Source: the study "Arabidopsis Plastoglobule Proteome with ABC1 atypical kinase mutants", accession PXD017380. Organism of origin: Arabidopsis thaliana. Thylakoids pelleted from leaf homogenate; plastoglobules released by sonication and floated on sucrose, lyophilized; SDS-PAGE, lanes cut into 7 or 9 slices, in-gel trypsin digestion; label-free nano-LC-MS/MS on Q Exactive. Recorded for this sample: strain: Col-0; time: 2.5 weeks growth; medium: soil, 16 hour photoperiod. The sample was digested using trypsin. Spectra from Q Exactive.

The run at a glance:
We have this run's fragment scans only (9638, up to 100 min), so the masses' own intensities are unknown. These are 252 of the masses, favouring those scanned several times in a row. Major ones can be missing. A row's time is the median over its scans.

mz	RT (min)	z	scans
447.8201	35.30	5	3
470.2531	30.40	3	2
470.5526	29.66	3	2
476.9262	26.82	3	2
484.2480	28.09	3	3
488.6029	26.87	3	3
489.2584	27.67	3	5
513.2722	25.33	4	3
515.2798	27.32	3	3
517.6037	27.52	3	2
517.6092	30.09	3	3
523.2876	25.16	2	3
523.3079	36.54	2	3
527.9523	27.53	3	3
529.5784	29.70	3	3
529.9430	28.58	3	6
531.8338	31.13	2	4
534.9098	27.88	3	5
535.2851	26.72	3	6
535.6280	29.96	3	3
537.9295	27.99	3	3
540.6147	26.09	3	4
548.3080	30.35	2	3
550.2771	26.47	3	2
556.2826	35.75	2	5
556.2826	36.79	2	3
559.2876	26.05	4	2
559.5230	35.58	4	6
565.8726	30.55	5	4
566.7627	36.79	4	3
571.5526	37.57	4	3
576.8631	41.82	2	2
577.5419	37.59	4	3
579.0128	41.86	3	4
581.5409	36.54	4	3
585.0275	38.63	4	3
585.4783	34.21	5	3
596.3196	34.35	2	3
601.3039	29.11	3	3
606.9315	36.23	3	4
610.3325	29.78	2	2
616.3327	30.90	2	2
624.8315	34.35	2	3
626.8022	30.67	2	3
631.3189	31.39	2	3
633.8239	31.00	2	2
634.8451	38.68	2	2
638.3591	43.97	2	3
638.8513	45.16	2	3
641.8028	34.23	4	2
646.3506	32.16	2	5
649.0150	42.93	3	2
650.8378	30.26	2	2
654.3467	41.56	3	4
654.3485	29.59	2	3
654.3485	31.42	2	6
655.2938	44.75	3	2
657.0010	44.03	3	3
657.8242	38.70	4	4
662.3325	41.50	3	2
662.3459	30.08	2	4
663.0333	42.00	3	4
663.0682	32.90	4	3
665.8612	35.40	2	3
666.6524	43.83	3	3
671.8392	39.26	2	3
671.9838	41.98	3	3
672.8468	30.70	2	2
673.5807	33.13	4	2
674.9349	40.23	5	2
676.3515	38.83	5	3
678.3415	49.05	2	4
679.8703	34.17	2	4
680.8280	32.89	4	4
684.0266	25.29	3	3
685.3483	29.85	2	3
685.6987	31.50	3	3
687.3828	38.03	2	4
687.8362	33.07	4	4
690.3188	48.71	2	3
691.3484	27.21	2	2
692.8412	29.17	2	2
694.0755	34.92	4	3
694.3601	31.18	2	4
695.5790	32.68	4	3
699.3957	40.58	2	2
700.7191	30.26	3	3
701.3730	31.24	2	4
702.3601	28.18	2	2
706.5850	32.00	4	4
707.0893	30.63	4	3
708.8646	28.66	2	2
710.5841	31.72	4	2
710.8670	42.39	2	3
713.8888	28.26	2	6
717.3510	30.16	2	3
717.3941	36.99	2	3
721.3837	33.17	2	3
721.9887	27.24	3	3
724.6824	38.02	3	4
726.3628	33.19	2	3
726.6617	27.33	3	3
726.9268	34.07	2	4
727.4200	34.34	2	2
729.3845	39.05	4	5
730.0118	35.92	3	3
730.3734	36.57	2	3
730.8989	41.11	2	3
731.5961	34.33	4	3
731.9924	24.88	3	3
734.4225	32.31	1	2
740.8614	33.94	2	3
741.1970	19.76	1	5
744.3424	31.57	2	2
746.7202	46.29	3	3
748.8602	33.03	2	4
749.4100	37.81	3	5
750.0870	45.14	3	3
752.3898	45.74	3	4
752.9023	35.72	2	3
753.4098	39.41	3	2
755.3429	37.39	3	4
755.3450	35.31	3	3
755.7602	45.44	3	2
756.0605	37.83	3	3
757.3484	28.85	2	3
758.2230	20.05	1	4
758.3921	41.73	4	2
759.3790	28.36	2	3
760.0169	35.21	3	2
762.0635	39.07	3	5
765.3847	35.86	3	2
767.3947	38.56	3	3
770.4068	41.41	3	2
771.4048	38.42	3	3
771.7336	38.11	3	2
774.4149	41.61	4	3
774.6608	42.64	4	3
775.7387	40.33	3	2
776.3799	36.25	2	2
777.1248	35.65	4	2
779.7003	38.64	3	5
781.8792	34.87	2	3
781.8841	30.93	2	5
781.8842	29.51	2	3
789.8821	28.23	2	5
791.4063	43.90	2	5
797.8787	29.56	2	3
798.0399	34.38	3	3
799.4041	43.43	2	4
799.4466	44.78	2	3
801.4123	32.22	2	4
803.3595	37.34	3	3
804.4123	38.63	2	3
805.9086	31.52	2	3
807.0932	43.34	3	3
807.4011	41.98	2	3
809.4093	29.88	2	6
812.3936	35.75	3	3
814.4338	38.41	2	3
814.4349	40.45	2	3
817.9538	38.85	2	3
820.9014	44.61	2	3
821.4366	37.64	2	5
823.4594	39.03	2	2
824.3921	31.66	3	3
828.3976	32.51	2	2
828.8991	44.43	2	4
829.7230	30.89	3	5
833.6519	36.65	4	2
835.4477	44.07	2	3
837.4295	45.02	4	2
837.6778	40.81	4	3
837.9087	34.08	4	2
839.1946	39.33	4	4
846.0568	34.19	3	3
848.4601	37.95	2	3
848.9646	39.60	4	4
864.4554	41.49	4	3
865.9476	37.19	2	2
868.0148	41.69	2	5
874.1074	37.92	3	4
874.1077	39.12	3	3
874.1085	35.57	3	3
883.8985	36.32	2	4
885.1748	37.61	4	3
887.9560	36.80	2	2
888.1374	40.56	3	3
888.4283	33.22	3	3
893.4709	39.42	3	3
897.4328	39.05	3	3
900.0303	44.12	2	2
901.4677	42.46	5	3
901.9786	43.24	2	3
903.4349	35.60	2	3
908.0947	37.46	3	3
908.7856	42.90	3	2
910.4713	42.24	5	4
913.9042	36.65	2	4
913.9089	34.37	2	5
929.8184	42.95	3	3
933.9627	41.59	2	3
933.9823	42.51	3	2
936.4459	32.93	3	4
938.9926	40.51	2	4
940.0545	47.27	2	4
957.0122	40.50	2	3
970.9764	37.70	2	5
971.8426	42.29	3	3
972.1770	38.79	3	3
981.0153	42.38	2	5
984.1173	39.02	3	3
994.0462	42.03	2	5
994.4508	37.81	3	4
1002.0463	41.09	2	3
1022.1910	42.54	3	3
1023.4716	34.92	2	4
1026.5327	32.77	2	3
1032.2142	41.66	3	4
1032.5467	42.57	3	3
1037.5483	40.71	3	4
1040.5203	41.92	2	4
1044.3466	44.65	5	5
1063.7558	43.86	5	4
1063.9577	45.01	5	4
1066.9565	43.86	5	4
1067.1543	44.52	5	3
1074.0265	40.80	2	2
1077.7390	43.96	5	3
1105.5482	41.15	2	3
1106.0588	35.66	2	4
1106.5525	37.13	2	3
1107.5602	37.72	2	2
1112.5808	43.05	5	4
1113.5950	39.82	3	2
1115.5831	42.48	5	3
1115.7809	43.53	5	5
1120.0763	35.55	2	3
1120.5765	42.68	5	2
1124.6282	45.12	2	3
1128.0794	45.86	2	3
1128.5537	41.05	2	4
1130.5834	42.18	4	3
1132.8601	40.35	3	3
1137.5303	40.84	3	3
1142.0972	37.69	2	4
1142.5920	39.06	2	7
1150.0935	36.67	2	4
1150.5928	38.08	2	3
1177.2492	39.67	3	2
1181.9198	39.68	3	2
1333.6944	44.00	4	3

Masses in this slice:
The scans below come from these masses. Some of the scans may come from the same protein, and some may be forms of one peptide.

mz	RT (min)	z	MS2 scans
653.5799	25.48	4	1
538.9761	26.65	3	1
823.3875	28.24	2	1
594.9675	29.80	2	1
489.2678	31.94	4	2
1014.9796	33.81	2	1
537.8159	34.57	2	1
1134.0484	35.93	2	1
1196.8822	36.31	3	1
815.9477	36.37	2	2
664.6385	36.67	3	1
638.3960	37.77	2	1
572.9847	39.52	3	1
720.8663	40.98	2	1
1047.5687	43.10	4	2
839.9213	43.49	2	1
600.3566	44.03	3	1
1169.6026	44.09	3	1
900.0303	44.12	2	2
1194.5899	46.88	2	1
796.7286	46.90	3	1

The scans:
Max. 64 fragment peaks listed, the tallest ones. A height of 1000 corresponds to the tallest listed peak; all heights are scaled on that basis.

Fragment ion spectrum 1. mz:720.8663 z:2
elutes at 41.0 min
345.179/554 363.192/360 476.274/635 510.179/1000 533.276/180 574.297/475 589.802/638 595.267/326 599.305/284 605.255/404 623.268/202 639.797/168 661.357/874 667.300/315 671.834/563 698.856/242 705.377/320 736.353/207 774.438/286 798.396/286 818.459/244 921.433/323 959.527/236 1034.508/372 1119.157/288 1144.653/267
Peak identities: 363.192 (y_3), 476.274 (y_4), 705.377 (y_6), 818.459 (y_7), 510.179 (b_5), 623.268 (b_6), 736.353 (b_7), 345.179 (y_3-H2O), 605.255 (b_6-H2O), 595.267 (a_6)
Candidates:
- AEIGDLITQLESK and an aluminium ion in place of three protons (+23.958 Da), position not fixed by the fragments 0.40
Source protein: Probable plastid-lipid-associated protein 2, chloroplastic (PAP2, O49629), if the peptide is right

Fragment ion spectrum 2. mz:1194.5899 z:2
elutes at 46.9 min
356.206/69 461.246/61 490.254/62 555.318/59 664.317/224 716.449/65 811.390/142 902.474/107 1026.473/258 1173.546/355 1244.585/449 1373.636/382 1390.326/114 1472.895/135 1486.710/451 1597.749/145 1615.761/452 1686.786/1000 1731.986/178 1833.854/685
Peak identities: 490.254 (y_4), 664.317 (y_6), 811.390 (y_7), 1026.473 (y_9), 1173.546 (y_10), 1244.585 (y_11), 1373.636 (y_12), 1486.710 (y_13), 1615.761 (y_14), 1686.786 (y_15), 1833.854 (y_16), 555.318 (b_5), 902.474 (b_8), 1597.749 (y_14-H2O)
Candidates:
- LELAQFAELEAFSQFSSDLDK 0.99
Source protein: ATP synthase subunit alpha, chloroplastic (atpA, P56757)

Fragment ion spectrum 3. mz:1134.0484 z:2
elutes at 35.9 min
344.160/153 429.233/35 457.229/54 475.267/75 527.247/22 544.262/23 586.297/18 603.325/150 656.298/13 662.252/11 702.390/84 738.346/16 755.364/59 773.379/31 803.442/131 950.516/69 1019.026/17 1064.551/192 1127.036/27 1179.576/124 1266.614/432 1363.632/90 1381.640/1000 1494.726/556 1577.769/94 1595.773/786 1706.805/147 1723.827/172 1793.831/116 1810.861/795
Peak identities: 475.267 (y_4), 603.325 (y_5), 702.390 (y_6), 803.442 (y_7), 950.516 (y_8), 1064.551 (y_9), 1179.576 (y_10), 1266.614 (y_11), 1381.640 (y_12), 1494.726 (y_13), 1595.773 (y_14), 1723.827 (y_15), 1810.861 (y_16), 457.229 (b_4), 544.262 (b_5), 773.379 (b_7), 586.297 (y_5-NH3), 1363.632 (y_12-H2O), 1577.769 (y_14-H2O), 1706.805 (y_15-NH3), 1793.831 (y_16-NH3), 755.364 (b_7-H2O), 429.233 (a_4)
Candidates:
- VDEISQTIDSDNFTVQNSVR 0.99
Source protein: Probable plastid-lipid-associated protein 2, chloroplastic (PAP2, O49629)

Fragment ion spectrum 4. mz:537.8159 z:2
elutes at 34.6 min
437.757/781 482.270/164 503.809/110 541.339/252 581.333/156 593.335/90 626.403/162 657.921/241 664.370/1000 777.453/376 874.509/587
Peak identities: 593.335 (y_5), 664.370 (y_6), 777.453 (y_7), 874.509 (y_8), 437.757 (y_8 2+), 581.333 (PIAAEV internal)
Candidates:
- TVPIAAEVFK 0.90
Source protein: Malate dehydrogenase 2, peroxisomal (PMDH2, Q9ZP05) (or a close relative)

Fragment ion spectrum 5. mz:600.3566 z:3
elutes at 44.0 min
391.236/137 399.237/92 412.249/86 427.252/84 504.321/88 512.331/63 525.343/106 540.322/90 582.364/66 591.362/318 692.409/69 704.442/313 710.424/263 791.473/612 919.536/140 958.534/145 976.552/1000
Peak identities: 391.236 (y_3), 504.321 (y_4), 591.362 (y_5), 704.442 (y_6), 791.473 (y_7), 919.536 (y_8), 976.552 (y_9), 525.343 (b_6), 710.424 (b_9), 958.534 (y_9-H2O), 692.409 (b_9-H2O)
Candidates:
- VAILGAAGGIGQSLSLLMK 0.99
Source protein: Malate dehydrogenase 2, peroxisomal (PMDH2, Q9ZP05)

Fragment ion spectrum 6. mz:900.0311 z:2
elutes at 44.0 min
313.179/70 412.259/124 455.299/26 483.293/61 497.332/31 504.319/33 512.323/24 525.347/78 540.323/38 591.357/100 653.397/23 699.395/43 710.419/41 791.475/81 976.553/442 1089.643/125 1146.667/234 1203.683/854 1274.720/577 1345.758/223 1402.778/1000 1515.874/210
Same neutral mass as scan 5, at another charge and at about the same time. Recurring here: that scan's b_6, b_9, y_4, y_5, y_7 and y_9.
Peak identities: 504.319 (y_4), 591.357 (y_5), 791.475 (y_7), 976.553 (y_9), 1089.643 (y_10), 1146.667 (y_11), 1203.683 (y_12), 1274.720 (y_13), 1345.758 (y_14), 1402.778 (y_15), 1515.874 (y_16), 525.347 (b_6), 653.397 (b_8), 710.419 (b_9)
Candidates:
- VAILGAAGGIGQSLSLLMK 0.99
Source protein: Malate dehydrogenase 2, peroxisomal (PMDH2, Q9ZP05)

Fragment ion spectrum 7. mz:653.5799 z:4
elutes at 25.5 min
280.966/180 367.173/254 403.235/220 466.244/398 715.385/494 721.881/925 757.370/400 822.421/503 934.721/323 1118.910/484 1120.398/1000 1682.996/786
Peak identities: 715.385 (y_6), 721.881 (y_13 2+), 822.421 (y_16 2+), 367.173 (b_4), 466.244 (b_5), 757.370 (b_7)
Candidates:
- ASHAVYQPNGGSPISSTNKPISENR 0.90
Source protein: 12-oxophytodienoate reductase 3 (OPR3, Q9FUP0)

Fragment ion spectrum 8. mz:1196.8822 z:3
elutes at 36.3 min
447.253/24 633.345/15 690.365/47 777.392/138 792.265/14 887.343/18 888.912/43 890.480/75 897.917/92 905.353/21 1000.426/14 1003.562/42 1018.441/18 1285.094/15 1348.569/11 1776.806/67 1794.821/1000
Peak identities: 897.917 (y_15 2+), 1794.821 (b_16), 888.912 (y_15-H2O 2+), 1776.806 (b_16-H2O)
Candidates:
- FADFNLMPPDWGANFAPWVSTMAQAYPC[+71.0371]LEK 0.60
Source protein: Transport inhibitor response 1-like protein (At5g49980, Q9LTX2), if the peptide is right

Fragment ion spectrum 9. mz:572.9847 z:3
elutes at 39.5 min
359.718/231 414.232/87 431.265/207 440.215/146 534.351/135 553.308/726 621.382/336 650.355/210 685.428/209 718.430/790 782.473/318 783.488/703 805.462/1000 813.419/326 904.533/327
Peak identities: 621.382 (y_5), 718.430 (y_6), 359.718 (y_6 2+), 805.462 (y_7), 904.533 (y_8), 553.308 (b_5), 650.355 (b_6), 813.419 (b_7), 440.215 (PEVN internal)
Candidates:
- LPEVNPYVSPSLFVR 0.90
Source protein: Red chlorophyll catabolite reductase, chloroplastic (RCCR, Q8LDU4)

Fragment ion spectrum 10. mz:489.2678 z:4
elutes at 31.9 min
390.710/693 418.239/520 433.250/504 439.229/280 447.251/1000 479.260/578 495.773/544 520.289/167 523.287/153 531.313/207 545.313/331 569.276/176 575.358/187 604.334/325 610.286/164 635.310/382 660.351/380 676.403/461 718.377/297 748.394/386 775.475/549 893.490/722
Peak identities: 418.239 (y_4), 604.334 (y_6), 718.377 (y_7), 610.286 (b_6), 390.710 (b_8 2+), 893.490 (b_9), 447.251 (b_9 2+), 495.773 (b_10 2+), 545.313 (b_11 2+)
Candidates:
- KGGTEHLGLPVFNSVAEAK 0.90
Source protein: Succinate--CoA ligase [ADP-forming] subunit alpha-1, mitochondrial (At5g08300, P68209)

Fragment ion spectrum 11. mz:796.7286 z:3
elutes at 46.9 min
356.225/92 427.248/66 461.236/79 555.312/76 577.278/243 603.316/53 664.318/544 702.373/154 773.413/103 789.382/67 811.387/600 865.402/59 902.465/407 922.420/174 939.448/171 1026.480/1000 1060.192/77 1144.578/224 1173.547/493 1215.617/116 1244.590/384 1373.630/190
The same neutral mass as scan 2, at another charge and at about the same time. The peaks in common include that scan's b_5, b_8, y_6, y_7, y_9, y_10, y_11 and y_12.
Peak identities: 577.278 (y_5), 664.318 (y_6), 811.387 (y_7), 939.448 (y_8), 1026.480 (y_9), 1173.547 (y_10), 1244.590 (y_11), 1373.630 (y_12), 356.225 (b_3), 427.248 (b_4), 555.312 (b_5), 702.373 (b_6), 773.413 (b_7), 902.465 (b_8), 1144.578 (b_10), 1215.617 (b_11), 922.420 (y_8-NH3)
Candidates:
- LELAQFAELEAFSQFSSDLDK 0.99
Source protein: ATP synthase subunit alpha, chloroplastic (atpA, P56757)

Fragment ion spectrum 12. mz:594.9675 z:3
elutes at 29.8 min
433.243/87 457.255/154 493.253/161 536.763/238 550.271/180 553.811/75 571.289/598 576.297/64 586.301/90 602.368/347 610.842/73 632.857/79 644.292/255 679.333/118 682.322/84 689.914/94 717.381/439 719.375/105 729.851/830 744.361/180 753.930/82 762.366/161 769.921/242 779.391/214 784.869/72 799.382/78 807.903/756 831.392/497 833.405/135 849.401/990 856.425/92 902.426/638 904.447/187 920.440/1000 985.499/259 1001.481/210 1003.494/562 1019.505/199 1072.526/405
Peak identities: 602.368 (y_6), 717.381 (y_7), 985.499 (y_9), 493.253 (y_9 2+), 1072.526 (y_10), 536.763 (y_10 2+), 586.301 (y_11 2+), 679.333 (y_13 2+), 729.851 (y_14 2+), 779.391 (y_15 2+), 807.903 (y_16 2+), 856.425 (y_17 2+), 571.289 (y_17 3+), 831.392 (y_8-NH3), 799.382 (y_16-NH3 2+)
Candidates:
- APGVTADVSHMDTGAVVR 0.99
Source protein: Malate dehydrogenase 2, peroxisomal (PMDH2, Q9ZP05)

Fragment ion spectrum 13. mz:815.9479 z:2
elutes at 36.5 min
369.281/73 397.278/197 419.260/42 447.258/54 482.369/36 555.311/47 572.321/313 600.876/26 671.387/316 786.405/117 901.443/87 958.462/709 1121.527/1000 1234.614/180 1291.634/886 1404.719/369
Peak identities: 572.321 (y_6), 671.387 (y_7), 901.443 (y_9), 958.462 (y_10), 1121.527 (y_11), 1234.614 (y_12), 1291.634 (y_13), 1404.719 (y_14), 397.278 (b_4)
Candidates:
- IIIGLYGDDVPAGTAR 0.99
Source protein: Peptidyl-prolyl cis-trans isomerase CYP26-2, chloroplastic (CYP26-2, F4HTT6)

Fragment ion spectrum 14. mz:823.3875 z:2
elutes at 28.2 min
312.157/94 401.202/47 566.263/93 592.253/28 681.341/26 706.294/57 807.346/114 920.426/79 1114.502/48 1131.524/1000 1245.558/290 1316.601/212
Peak identities: 592.253 (y_4), 706.294 (y_5), 807.346 (y_6), 920.426 (y_7), 1131.524 (y_9), 566.263 (y_9 2+), 1245.558 (y_10), 1316.601 (y_11), 401.202 (b_4), 1114.502 (y_9-NH3), 312.157 (b_3-H2O)
Candidates:
- DTIANPNLTNC[+71.0371]ENR 0.90
Source protein: Peptidyl-prolyl cis-trans isomerase CYP26-2, chloroplastic (CYP26-2, F4HTT6)

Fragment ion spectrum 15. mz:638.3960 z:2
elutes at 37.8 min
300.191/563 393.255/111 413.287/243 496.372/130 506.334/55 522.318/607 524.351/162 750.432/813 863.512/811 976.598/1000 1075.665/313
Peak identities: 522.318 (y_4), 750.432 (y_6), 863.512 (y_7), 976.598 (y_8), 1075.665 (y_9), 300.191 (b_3)
Candidates:
- SLVLILDLPHR 0.99
Source protein: Red chlorophyll catabolite reductase, chloroplastic (RCCR, Q8LDU4)

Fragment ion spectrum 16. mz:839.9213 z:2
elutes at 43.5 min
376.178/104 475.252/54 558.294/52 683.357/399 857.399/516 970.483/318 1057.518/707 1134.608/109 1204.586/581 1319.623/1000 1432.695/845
Peak identities: 683.357 (y_5), 857.399 (y_6), 970.483 (y_7), 1057.518 (y_8), 1204.586 (y_9), 1319.623 (y_10), 1432.695 (y_11), 475.252 (b_4)
Candidates:
- VFLDFSLC[+71.0371]PTYFR 0.90
Source protein: Peptidyl-prolyl cis-trans isomerase CYP28, chloroplastic (CYP28, O65220)

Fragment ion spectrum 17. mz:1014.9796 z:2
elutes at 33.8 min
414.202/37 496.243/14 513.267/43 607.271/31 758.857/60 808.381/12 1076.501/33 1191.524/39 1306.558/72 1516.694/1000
Peak identities: 607.271 (y_5), 1076.501 (y_9), 1191.524 (y_10), 1306.558 (y_11), 1516.694 (y_13), 758.857 (y_13 2+), 808.381 (y_14 2+), 414.202 (b_4), 513.267 (b_5), 496.243 (b_5-NH3)
Candidates:
- ADLNVPLDDNQNITDDTR 0.90
Source protein: Phosphoglycerate kinase 2, chloroplastic (At1g56190, P50318)

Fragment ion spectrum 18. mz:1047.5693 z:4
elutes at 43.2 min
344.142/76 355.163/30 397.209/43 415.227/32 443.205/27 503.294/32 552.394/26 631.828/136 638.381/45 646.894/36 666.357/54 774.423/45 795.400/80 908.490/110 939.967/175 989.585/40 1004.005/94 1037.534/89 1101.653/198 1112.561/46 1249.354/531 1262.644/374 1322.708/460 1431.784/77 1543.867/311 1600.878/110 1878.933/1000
Peak identities: 503.294 (y_4), 666.357 (y_5), 795.400 (y_6), 908.490 (y_7), 1037.534 (y_8), 1262.644 (y_10), 631.828 (y_10 2+), 1878.933 (y_16), 939.967 (y_16 2+), 1004.005 (y_17 2+), 1322.708 (y_23 2+), 344.142 (b_3), 443.205 (b_4), 1543.867 (b_16), 355.163 (PQE internal)
Candidates:
- EVDVPVVGGHAGVTILPLLSQVKPPSSFTPQEIEYLTNR 0.90
Source protein: Malate dehydrogenase 2, peroxisomal (PMDH2, Q9ZP05)

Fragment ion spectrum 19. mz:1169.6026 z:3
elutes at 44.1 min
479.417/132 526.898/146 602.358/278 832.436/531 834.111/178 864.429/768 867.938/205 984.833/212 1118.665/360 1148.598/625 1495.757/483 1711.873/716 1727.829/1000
Peak identities: 602.358 (y_6), 864.429 (y_8), 1727.829 (y_17)
Candidates:
- MNPLVSLLHLYDVVNAPGVTADVSHM(ox)DTGAVVR 0.55
Source protein: Malate dehydrogenase 2, peroxisomal (PMDH2, Q9ZP05), if the peptide is right

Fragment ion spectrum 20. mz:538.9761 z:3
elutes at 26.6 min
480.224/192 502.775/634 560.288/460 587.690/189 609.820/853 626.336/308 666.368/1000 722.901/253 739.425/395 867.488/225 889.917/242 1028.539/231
Peak identities: 626.336 (y_5), 739.425 (y_6), 867.488 (y_7), 502.775 (y_8 2+), 560.288 (y_9 2+), 609.820 (y_10 2+), 666.368 (y_11 2+), 722.901 (y_12 2+), 480.224 (VDHQ internal)
Candidates:
- GLLLVDHQLAHDKR 0.99
Source protein: Peroxidase 42 (PER42, Q9SB81)

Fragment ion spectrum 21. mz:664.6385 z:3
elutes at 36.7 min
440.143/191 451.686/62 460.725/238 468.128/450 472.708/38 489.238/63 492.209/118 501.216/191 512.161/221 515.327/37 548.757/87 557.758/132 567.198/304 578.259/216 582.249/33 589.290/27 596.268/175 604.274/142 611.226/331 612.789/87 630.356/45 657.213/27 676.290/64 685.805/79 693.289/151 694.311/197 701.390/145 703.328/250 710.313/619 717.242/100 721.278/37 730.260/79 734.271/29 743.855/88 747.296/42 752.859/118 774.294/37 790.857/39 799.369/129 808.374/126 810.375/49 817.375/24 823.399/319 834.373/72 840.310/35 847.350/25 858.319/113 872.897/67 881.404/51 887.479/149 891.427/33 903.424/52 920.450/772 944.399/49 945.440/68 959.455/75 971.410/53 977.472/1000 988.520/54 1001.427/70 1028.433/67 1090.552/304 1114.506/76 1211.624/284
Peak identities: 596.268 (y_4), 710.313 (y_5), 823.399 (y_6), 920.450 (y_7), 460.725 (y_7 2+), 977.472 (y_8), 489.238 (y_8 2+), 1090.552 (y_9), 817.375 (y_13 2+), 512.161 (b_5), 611.226 (b_6), 774.294 (b_7), 578.259 (y_4-H2O), 693.289 (y_5-NH3), 903.424 (y_7-NH3), 959.455 (y_8-H2O), 808.374 (y_13-H2O 2+), 872.897 (y_14-H2O 2+)
Candidates:
- TGAEEVYQLGPLNEYER and an aluminium ion in place of three protons (+23.958 Da), position not fixed by the fragments 0.90
Source protein: Malate dehydrogenase 2, peroxisomal (PMDH2, Q9ZP05)

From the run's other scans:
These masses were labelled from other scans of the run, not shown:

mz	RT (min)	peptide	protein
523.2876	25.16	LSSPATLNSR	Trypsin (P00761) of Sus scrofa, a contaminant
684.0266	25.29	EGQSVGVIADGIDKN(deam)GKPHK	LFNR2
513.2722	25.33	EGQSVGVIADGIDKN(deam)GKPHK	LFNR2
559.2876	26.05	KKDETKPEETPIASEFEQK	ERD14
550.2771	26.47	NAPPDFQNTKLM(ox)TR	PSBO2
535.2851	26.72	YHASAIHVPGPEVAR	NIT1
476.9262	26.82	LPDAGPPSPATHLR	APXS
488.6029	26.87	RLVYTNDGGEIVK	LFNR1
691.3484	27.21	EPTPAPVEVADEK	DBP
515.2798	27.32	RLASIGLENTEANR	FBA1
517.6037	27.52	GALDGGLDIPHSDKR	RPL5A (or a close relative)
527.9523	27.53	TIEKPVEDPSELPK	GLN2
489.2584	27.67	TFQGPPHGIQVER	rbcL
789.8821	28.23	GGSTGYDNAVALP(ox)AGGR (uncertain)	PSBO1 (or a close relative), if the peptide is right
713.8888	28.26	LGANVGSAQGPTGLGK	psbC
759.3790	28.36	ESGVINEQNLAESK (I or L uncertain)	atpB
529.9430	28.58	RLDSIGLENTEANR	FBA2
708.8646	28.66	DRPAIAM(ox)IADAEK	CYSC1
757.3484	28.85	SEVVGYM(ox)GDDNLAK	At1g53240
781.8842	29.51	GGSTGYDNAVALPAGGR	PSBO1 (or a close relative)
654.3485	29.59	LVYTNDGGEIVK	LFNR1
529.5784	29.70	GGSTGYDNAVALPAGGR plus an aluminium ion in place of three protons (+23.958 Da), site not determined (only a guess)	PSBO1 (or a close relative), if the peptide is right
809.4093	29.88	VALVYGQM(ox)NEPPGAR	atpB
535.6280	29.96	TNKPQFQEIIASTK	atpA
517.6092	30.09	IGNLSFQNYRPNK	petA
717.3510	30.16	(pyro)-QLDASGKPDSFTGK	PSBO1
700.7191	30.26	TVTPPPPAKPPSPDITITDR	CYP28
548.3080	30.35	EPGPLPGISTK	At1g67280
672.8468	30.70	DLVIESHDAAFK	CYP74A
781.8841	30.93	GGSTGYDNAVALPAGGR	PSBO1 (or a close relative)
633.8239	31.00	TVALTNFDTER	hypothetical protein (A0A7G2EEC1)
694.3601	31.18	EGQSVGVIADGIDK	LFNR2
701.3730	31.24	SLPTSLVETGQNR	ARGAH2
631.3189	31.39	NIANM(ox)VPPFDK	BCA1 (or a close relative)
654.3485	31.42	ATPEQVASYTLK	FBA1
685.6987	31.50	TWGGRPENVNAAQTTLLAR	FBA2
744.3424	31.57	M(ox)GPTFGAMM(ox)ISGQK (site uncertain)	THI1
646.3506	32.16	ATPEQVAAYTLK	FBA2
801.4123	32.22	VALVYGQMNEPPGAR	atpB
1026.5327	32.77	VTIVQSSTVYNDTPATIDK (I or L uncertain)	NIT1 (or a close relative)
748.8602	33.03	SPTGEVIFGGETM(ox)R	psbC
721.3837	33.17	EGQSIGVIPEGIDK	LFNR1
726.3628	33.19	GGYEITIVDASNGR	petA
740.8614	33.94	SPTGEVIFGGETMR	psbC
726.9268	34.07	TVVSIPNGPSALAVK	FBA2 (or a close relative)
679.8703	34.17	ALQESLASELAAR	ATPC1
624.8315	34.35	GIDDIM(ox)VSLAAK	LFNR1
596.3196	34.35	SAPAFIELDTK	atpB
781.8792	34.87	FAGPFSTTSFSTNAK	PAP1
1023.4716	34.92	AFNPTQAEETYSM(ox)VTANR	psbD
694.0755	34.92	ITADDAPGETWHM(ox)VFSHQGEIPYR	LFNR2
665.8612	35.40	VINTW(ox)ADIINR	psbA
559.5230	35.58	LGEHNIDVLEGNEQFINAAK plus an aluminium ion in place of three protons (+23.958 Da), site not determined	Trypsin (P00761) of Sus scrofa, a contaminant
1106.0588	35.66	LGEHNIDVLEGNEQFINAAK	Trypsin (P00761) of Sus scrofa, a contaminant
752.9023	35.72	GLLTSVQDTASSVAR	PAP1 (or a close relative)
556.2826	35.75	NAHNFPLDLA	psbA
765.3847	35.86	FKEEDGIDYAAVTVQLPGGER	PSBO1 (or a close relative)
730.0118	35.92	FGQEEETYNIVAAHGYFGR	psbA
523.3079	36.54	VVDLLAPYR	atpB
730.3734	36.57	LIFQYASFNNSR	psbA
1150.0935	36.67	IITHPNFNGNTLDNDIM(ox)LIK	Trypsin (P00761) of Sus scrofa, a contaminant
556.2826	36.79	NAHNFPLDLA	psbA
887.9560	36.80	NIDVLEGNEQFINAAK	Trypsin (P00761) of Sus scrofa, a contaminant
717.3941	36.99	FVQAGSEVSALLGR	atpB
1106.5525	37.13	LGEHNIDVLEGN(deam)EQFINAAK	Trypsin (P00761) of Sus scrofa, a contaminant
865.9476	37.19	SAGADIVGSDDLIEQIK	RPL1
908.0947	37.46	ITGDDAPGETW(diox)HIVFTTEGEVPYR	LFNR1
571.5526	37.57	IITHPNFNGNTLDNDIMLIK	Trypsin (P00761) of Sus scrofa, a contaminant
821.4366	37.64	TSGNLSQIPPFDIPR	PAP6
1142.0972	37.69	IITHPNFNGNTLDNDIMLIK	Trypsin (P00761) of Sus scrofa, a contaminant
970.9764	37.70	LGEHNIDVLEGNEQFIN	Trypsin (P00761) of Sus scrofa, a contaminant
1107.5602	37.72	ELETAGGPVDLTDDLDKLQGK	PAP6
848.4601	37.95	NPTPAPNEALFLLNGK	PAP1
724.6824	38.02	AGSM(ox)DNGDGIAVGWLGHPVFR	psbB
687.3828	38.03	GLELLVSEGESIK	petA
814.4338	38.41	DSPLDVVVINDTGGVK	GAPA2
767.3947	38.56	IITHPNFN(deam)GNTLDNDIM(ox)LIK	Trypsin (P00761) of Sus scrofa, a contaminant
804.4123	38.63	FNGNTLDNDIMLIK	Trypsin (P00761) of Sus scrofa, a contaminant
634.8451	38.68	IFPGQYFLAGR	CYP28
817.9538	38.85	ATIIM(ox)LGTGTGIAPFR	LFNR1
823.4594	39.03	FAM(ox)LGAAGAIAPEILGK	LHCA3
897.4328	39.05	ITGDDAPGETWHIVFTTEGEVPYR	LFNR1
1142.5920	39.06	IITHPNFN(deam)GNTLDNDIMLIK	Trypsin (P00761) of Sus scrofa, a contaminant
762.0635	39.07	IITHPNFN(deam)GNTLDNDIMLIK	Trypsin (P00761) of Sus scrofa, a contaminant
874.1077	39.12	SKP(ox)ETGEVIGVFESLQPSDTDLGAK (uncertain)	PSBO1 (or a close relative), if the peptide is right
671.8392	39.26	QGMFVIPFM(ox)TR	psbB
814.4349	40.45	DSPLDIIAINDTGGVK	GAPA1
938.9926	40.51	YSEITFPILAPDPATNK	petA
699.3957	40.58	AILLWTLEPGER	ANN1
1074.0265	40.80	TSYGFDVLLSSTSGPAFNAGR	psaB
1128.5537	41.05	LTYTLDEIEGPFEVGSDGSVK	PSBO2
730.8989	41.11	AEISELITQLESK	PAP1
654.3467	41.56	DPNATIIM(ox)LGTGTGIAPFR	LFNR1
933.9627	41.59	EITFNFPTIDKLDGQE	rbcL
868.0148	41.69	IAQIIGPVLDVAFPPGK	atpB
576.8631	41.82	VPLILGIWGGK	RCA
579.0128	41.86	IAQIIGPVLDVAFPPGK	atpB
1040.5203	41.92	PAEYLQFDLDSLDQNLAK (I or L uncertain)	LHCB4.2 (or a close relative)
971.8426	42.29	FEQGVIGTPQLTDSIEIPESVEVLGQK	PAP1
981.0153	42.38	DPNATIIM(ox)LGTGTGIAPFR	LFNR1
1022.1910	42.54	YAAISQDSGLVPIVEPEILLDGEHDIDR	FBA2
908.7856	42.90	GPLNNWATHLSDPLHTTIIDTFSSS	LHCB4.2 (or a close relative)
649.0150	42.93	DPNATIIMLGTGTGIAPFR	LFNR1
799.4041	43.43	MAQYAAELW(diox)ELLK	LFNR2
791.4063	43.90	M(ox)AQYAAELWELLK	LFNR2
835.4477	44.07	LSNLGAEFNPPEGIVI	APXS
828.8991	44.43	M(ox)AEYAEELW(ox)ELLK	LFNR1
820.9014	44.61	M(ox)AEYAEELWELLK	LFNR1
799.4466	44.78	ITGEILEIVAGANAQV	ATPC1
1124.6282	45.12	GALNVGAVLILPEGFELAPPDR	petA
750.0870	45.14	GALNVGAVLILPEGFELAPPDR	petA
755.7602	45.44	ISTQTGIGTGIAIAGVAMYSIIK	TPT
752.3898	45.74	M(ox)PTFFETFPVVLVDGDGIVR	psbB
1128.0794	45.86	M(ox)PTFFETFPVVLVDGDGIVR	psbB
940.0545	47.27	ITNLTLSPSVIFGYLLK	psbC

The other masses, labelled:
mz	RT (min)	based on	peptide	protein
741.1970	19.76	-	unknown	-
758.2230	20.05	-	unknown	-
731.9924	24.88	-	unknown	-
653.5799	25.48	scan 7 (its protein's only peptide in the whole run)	ASHAVYQPNGGSPISSTNKPISENR	OPR3 (rests on one peptide)
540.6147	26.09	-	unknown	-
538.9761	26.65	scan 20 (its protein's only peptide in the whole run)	GLLLVDHQLAHDKR	PER42 (rests on one peptide)
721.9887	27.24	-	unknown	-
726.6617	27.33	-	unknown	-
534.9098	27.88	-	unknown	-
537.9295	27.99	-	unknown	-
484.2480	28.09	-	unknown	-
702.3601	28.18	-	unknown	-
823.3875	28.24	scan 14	DTIANPNLTNC[+71.0371]ENR	CYP26-2
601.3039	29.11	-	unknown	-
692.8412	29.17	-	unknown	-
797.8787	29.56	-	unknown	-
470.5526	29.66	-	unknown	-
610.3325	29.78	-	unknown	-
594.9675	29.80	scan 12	APGVTADVSHMDTGAVVR	PMDH2
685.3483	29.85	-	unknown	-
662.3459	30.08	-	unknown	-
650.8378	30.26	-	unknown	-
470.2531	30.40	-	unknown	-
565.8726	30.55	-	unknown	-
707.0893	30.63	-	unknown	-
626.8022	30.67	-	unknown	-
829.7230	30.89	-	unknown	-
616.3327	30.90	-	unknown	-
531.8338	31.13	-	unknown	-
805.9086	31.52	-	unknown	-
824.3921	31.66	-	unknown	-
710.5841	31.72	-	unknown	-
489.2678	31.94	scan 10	KGGTEHLGLPVFNSVAEAK	At5g08300
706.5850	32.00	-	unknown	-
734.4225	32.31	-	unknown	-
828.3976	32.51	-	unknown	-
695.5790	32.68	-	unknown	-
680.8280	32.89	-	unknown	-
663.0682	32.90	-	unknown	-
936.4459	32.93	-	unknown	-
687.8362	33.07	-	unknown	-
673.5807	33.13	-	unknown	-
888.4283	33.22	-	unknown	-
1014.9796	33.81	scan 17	ADLNVPLDDNQNITDDTR	At1g56190
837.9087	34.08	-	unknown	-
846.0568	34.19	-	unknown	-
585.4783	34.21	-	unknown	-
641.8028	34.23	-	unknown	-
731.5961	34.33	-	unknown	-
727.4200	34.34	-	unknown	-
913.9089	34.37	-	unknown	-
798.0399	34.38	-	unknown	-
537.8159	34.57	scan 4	TVPIAAEVFK	PMDH2 (or a close relative)
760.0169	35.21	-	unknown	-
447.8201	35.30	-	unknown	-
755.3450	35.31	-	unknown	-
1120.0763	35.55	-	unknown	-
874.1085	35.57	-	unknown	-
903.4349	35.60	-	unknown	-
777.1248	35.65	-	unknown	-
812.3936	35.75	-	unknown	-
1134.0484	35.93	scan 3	VDEISQTIDSDNFTVQNSVR	PAP2
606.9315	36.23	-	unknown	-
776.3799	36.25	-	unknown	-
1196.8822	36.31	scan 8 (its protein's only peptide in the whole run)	FADFNLMPPDWGANFAPWVSTMAQAYPC[+71.0371]LEK (uncertain)	At5g49980, if the peptide is right (rests on one peptide)
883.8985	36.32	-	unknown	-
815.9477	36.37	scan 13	IIIGLYGDDVPAGTAR	CYP26-2
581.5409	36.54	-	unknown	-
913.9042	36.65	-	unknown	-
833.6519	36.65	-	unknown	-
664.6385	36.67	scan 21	TGAEEVYQLGPLNEYER with an aluminium ion in place of three protons (+23.958 Da); the site is not settled	PMDH2
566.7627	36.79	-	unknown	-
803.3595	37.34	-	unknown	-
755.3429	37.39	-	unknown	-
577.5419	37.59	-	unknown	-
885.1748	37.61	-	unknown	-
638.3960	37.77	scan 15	SLVLILDLPHR	RCCR
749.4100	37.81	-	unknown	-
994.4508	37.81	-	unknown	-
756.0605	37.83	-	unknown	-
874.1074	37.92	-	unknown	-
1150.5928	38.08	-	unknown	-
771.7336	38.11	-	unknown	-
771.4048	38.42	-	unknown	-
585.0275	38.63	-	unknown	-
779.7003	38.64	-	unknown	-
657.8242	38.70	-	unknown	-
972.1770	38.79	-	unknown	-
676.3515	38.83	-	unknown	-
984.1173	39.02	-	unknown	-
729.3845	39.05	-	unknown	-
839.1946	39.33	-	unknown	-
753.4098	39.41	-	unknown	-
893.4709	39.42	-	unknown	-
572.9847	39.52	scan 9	LPEVNPYVSPSLFVR	RCCR
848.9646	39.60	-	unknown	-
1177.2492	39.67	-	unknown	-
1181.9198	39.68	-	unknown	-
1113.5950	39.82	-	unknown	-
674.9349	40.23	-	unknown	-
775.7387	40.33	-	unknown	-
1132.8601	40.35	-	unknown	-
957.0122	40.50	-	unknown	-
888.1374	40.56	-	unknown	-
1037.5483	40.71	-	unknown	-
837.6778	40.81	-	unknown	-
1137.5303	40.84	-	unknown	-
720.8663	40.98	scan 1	AEIGDLITQLESK with an aluminium ion in place of three protons (+23.958 Da) (unlocalised) (only a guess)	PAP2, if the peptide is right
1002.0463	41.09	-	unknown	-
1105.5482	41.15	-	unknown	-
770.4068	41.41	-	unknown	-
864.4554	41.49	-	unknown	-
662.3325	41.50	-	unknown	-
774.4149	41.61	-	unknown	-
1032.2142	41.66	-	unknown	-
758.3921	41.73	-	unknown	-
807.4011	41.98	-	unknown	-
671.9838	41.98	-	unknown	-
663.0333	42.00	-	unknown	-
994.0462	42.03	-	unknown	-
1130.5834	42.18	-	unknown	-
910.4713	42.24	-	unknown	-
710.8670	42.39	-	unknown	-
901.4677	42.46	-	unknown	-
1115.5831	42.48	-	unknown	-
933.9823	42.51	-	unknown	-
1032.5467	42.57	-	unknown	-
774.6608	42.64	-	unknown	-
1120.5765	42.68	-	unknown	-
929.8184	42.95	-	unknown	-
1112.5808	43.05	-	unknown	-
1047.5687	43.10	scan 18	EVDVPVVGGHAGVTILPLLSQVKPPSSFTPQEIEYLTNR	PMDH2
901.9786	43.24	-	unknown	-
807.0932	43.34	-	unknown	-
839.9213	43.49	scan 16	VFLDFSLC[+71.0371]PTYFR	CYP28
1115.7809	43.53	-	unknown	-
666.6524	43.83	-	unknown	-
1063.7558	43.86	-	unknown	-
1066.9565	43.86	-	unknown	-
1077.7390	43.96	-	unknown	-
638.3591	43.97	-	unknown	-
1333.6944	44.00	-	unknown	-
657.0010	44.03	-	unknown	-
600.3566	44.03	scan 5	VAILGAAGGIGQSLSLLMK	PMDH2
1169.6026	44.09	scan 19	MNPLVSLLHLYDVVNAPGVTADVSHM(ox)DTGAVVR (uncertain)	PMDH2, if the peptide is right
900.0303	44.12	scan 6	VAILGAAGGIGQSLSLLMK	PMDH2
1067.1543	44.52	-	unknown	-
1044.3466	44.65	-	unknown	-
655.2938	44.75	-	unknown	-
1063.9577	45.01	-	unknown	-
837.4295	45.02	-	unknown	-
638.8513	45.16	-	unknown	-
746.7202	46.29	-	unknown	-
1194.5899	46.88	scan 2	LELAQFAELEAFSQFSSDLDK	atpA
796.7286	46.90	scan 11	LELAQFAELEAFSQFSSDLDK	atpA
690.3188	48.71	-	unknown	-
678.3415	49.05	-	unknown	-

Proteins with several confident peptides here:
- Scans 4, 5, 6, 12, 18 and 21: 5 peptides of Malate dehydrogenase 2, peroxisomal (PMDH2, Q9ZP05). These scans cover residues 45-63, 79-96, 165-174, 209-247 and 315-331 of its 354 residues. 1 of the peptides could also come from a close relative. Scan 19 may belong here too.
- Scans 9 and 15: 2 peptides of Red chlorophyll catabolite reductase, chloroplastic (RCCR, Q8LDU4). These scans cover residues 162-172 and 201-215 of its 319 residues.
- Scans 13 and 14: 2 peptides of Peptidyl-prolyl cis-trans isomerase CYP26-2, chloroplastic (CYP26-2, F4HTT6). These scans cover residues 75-88 and 108-123 of its 317 residues.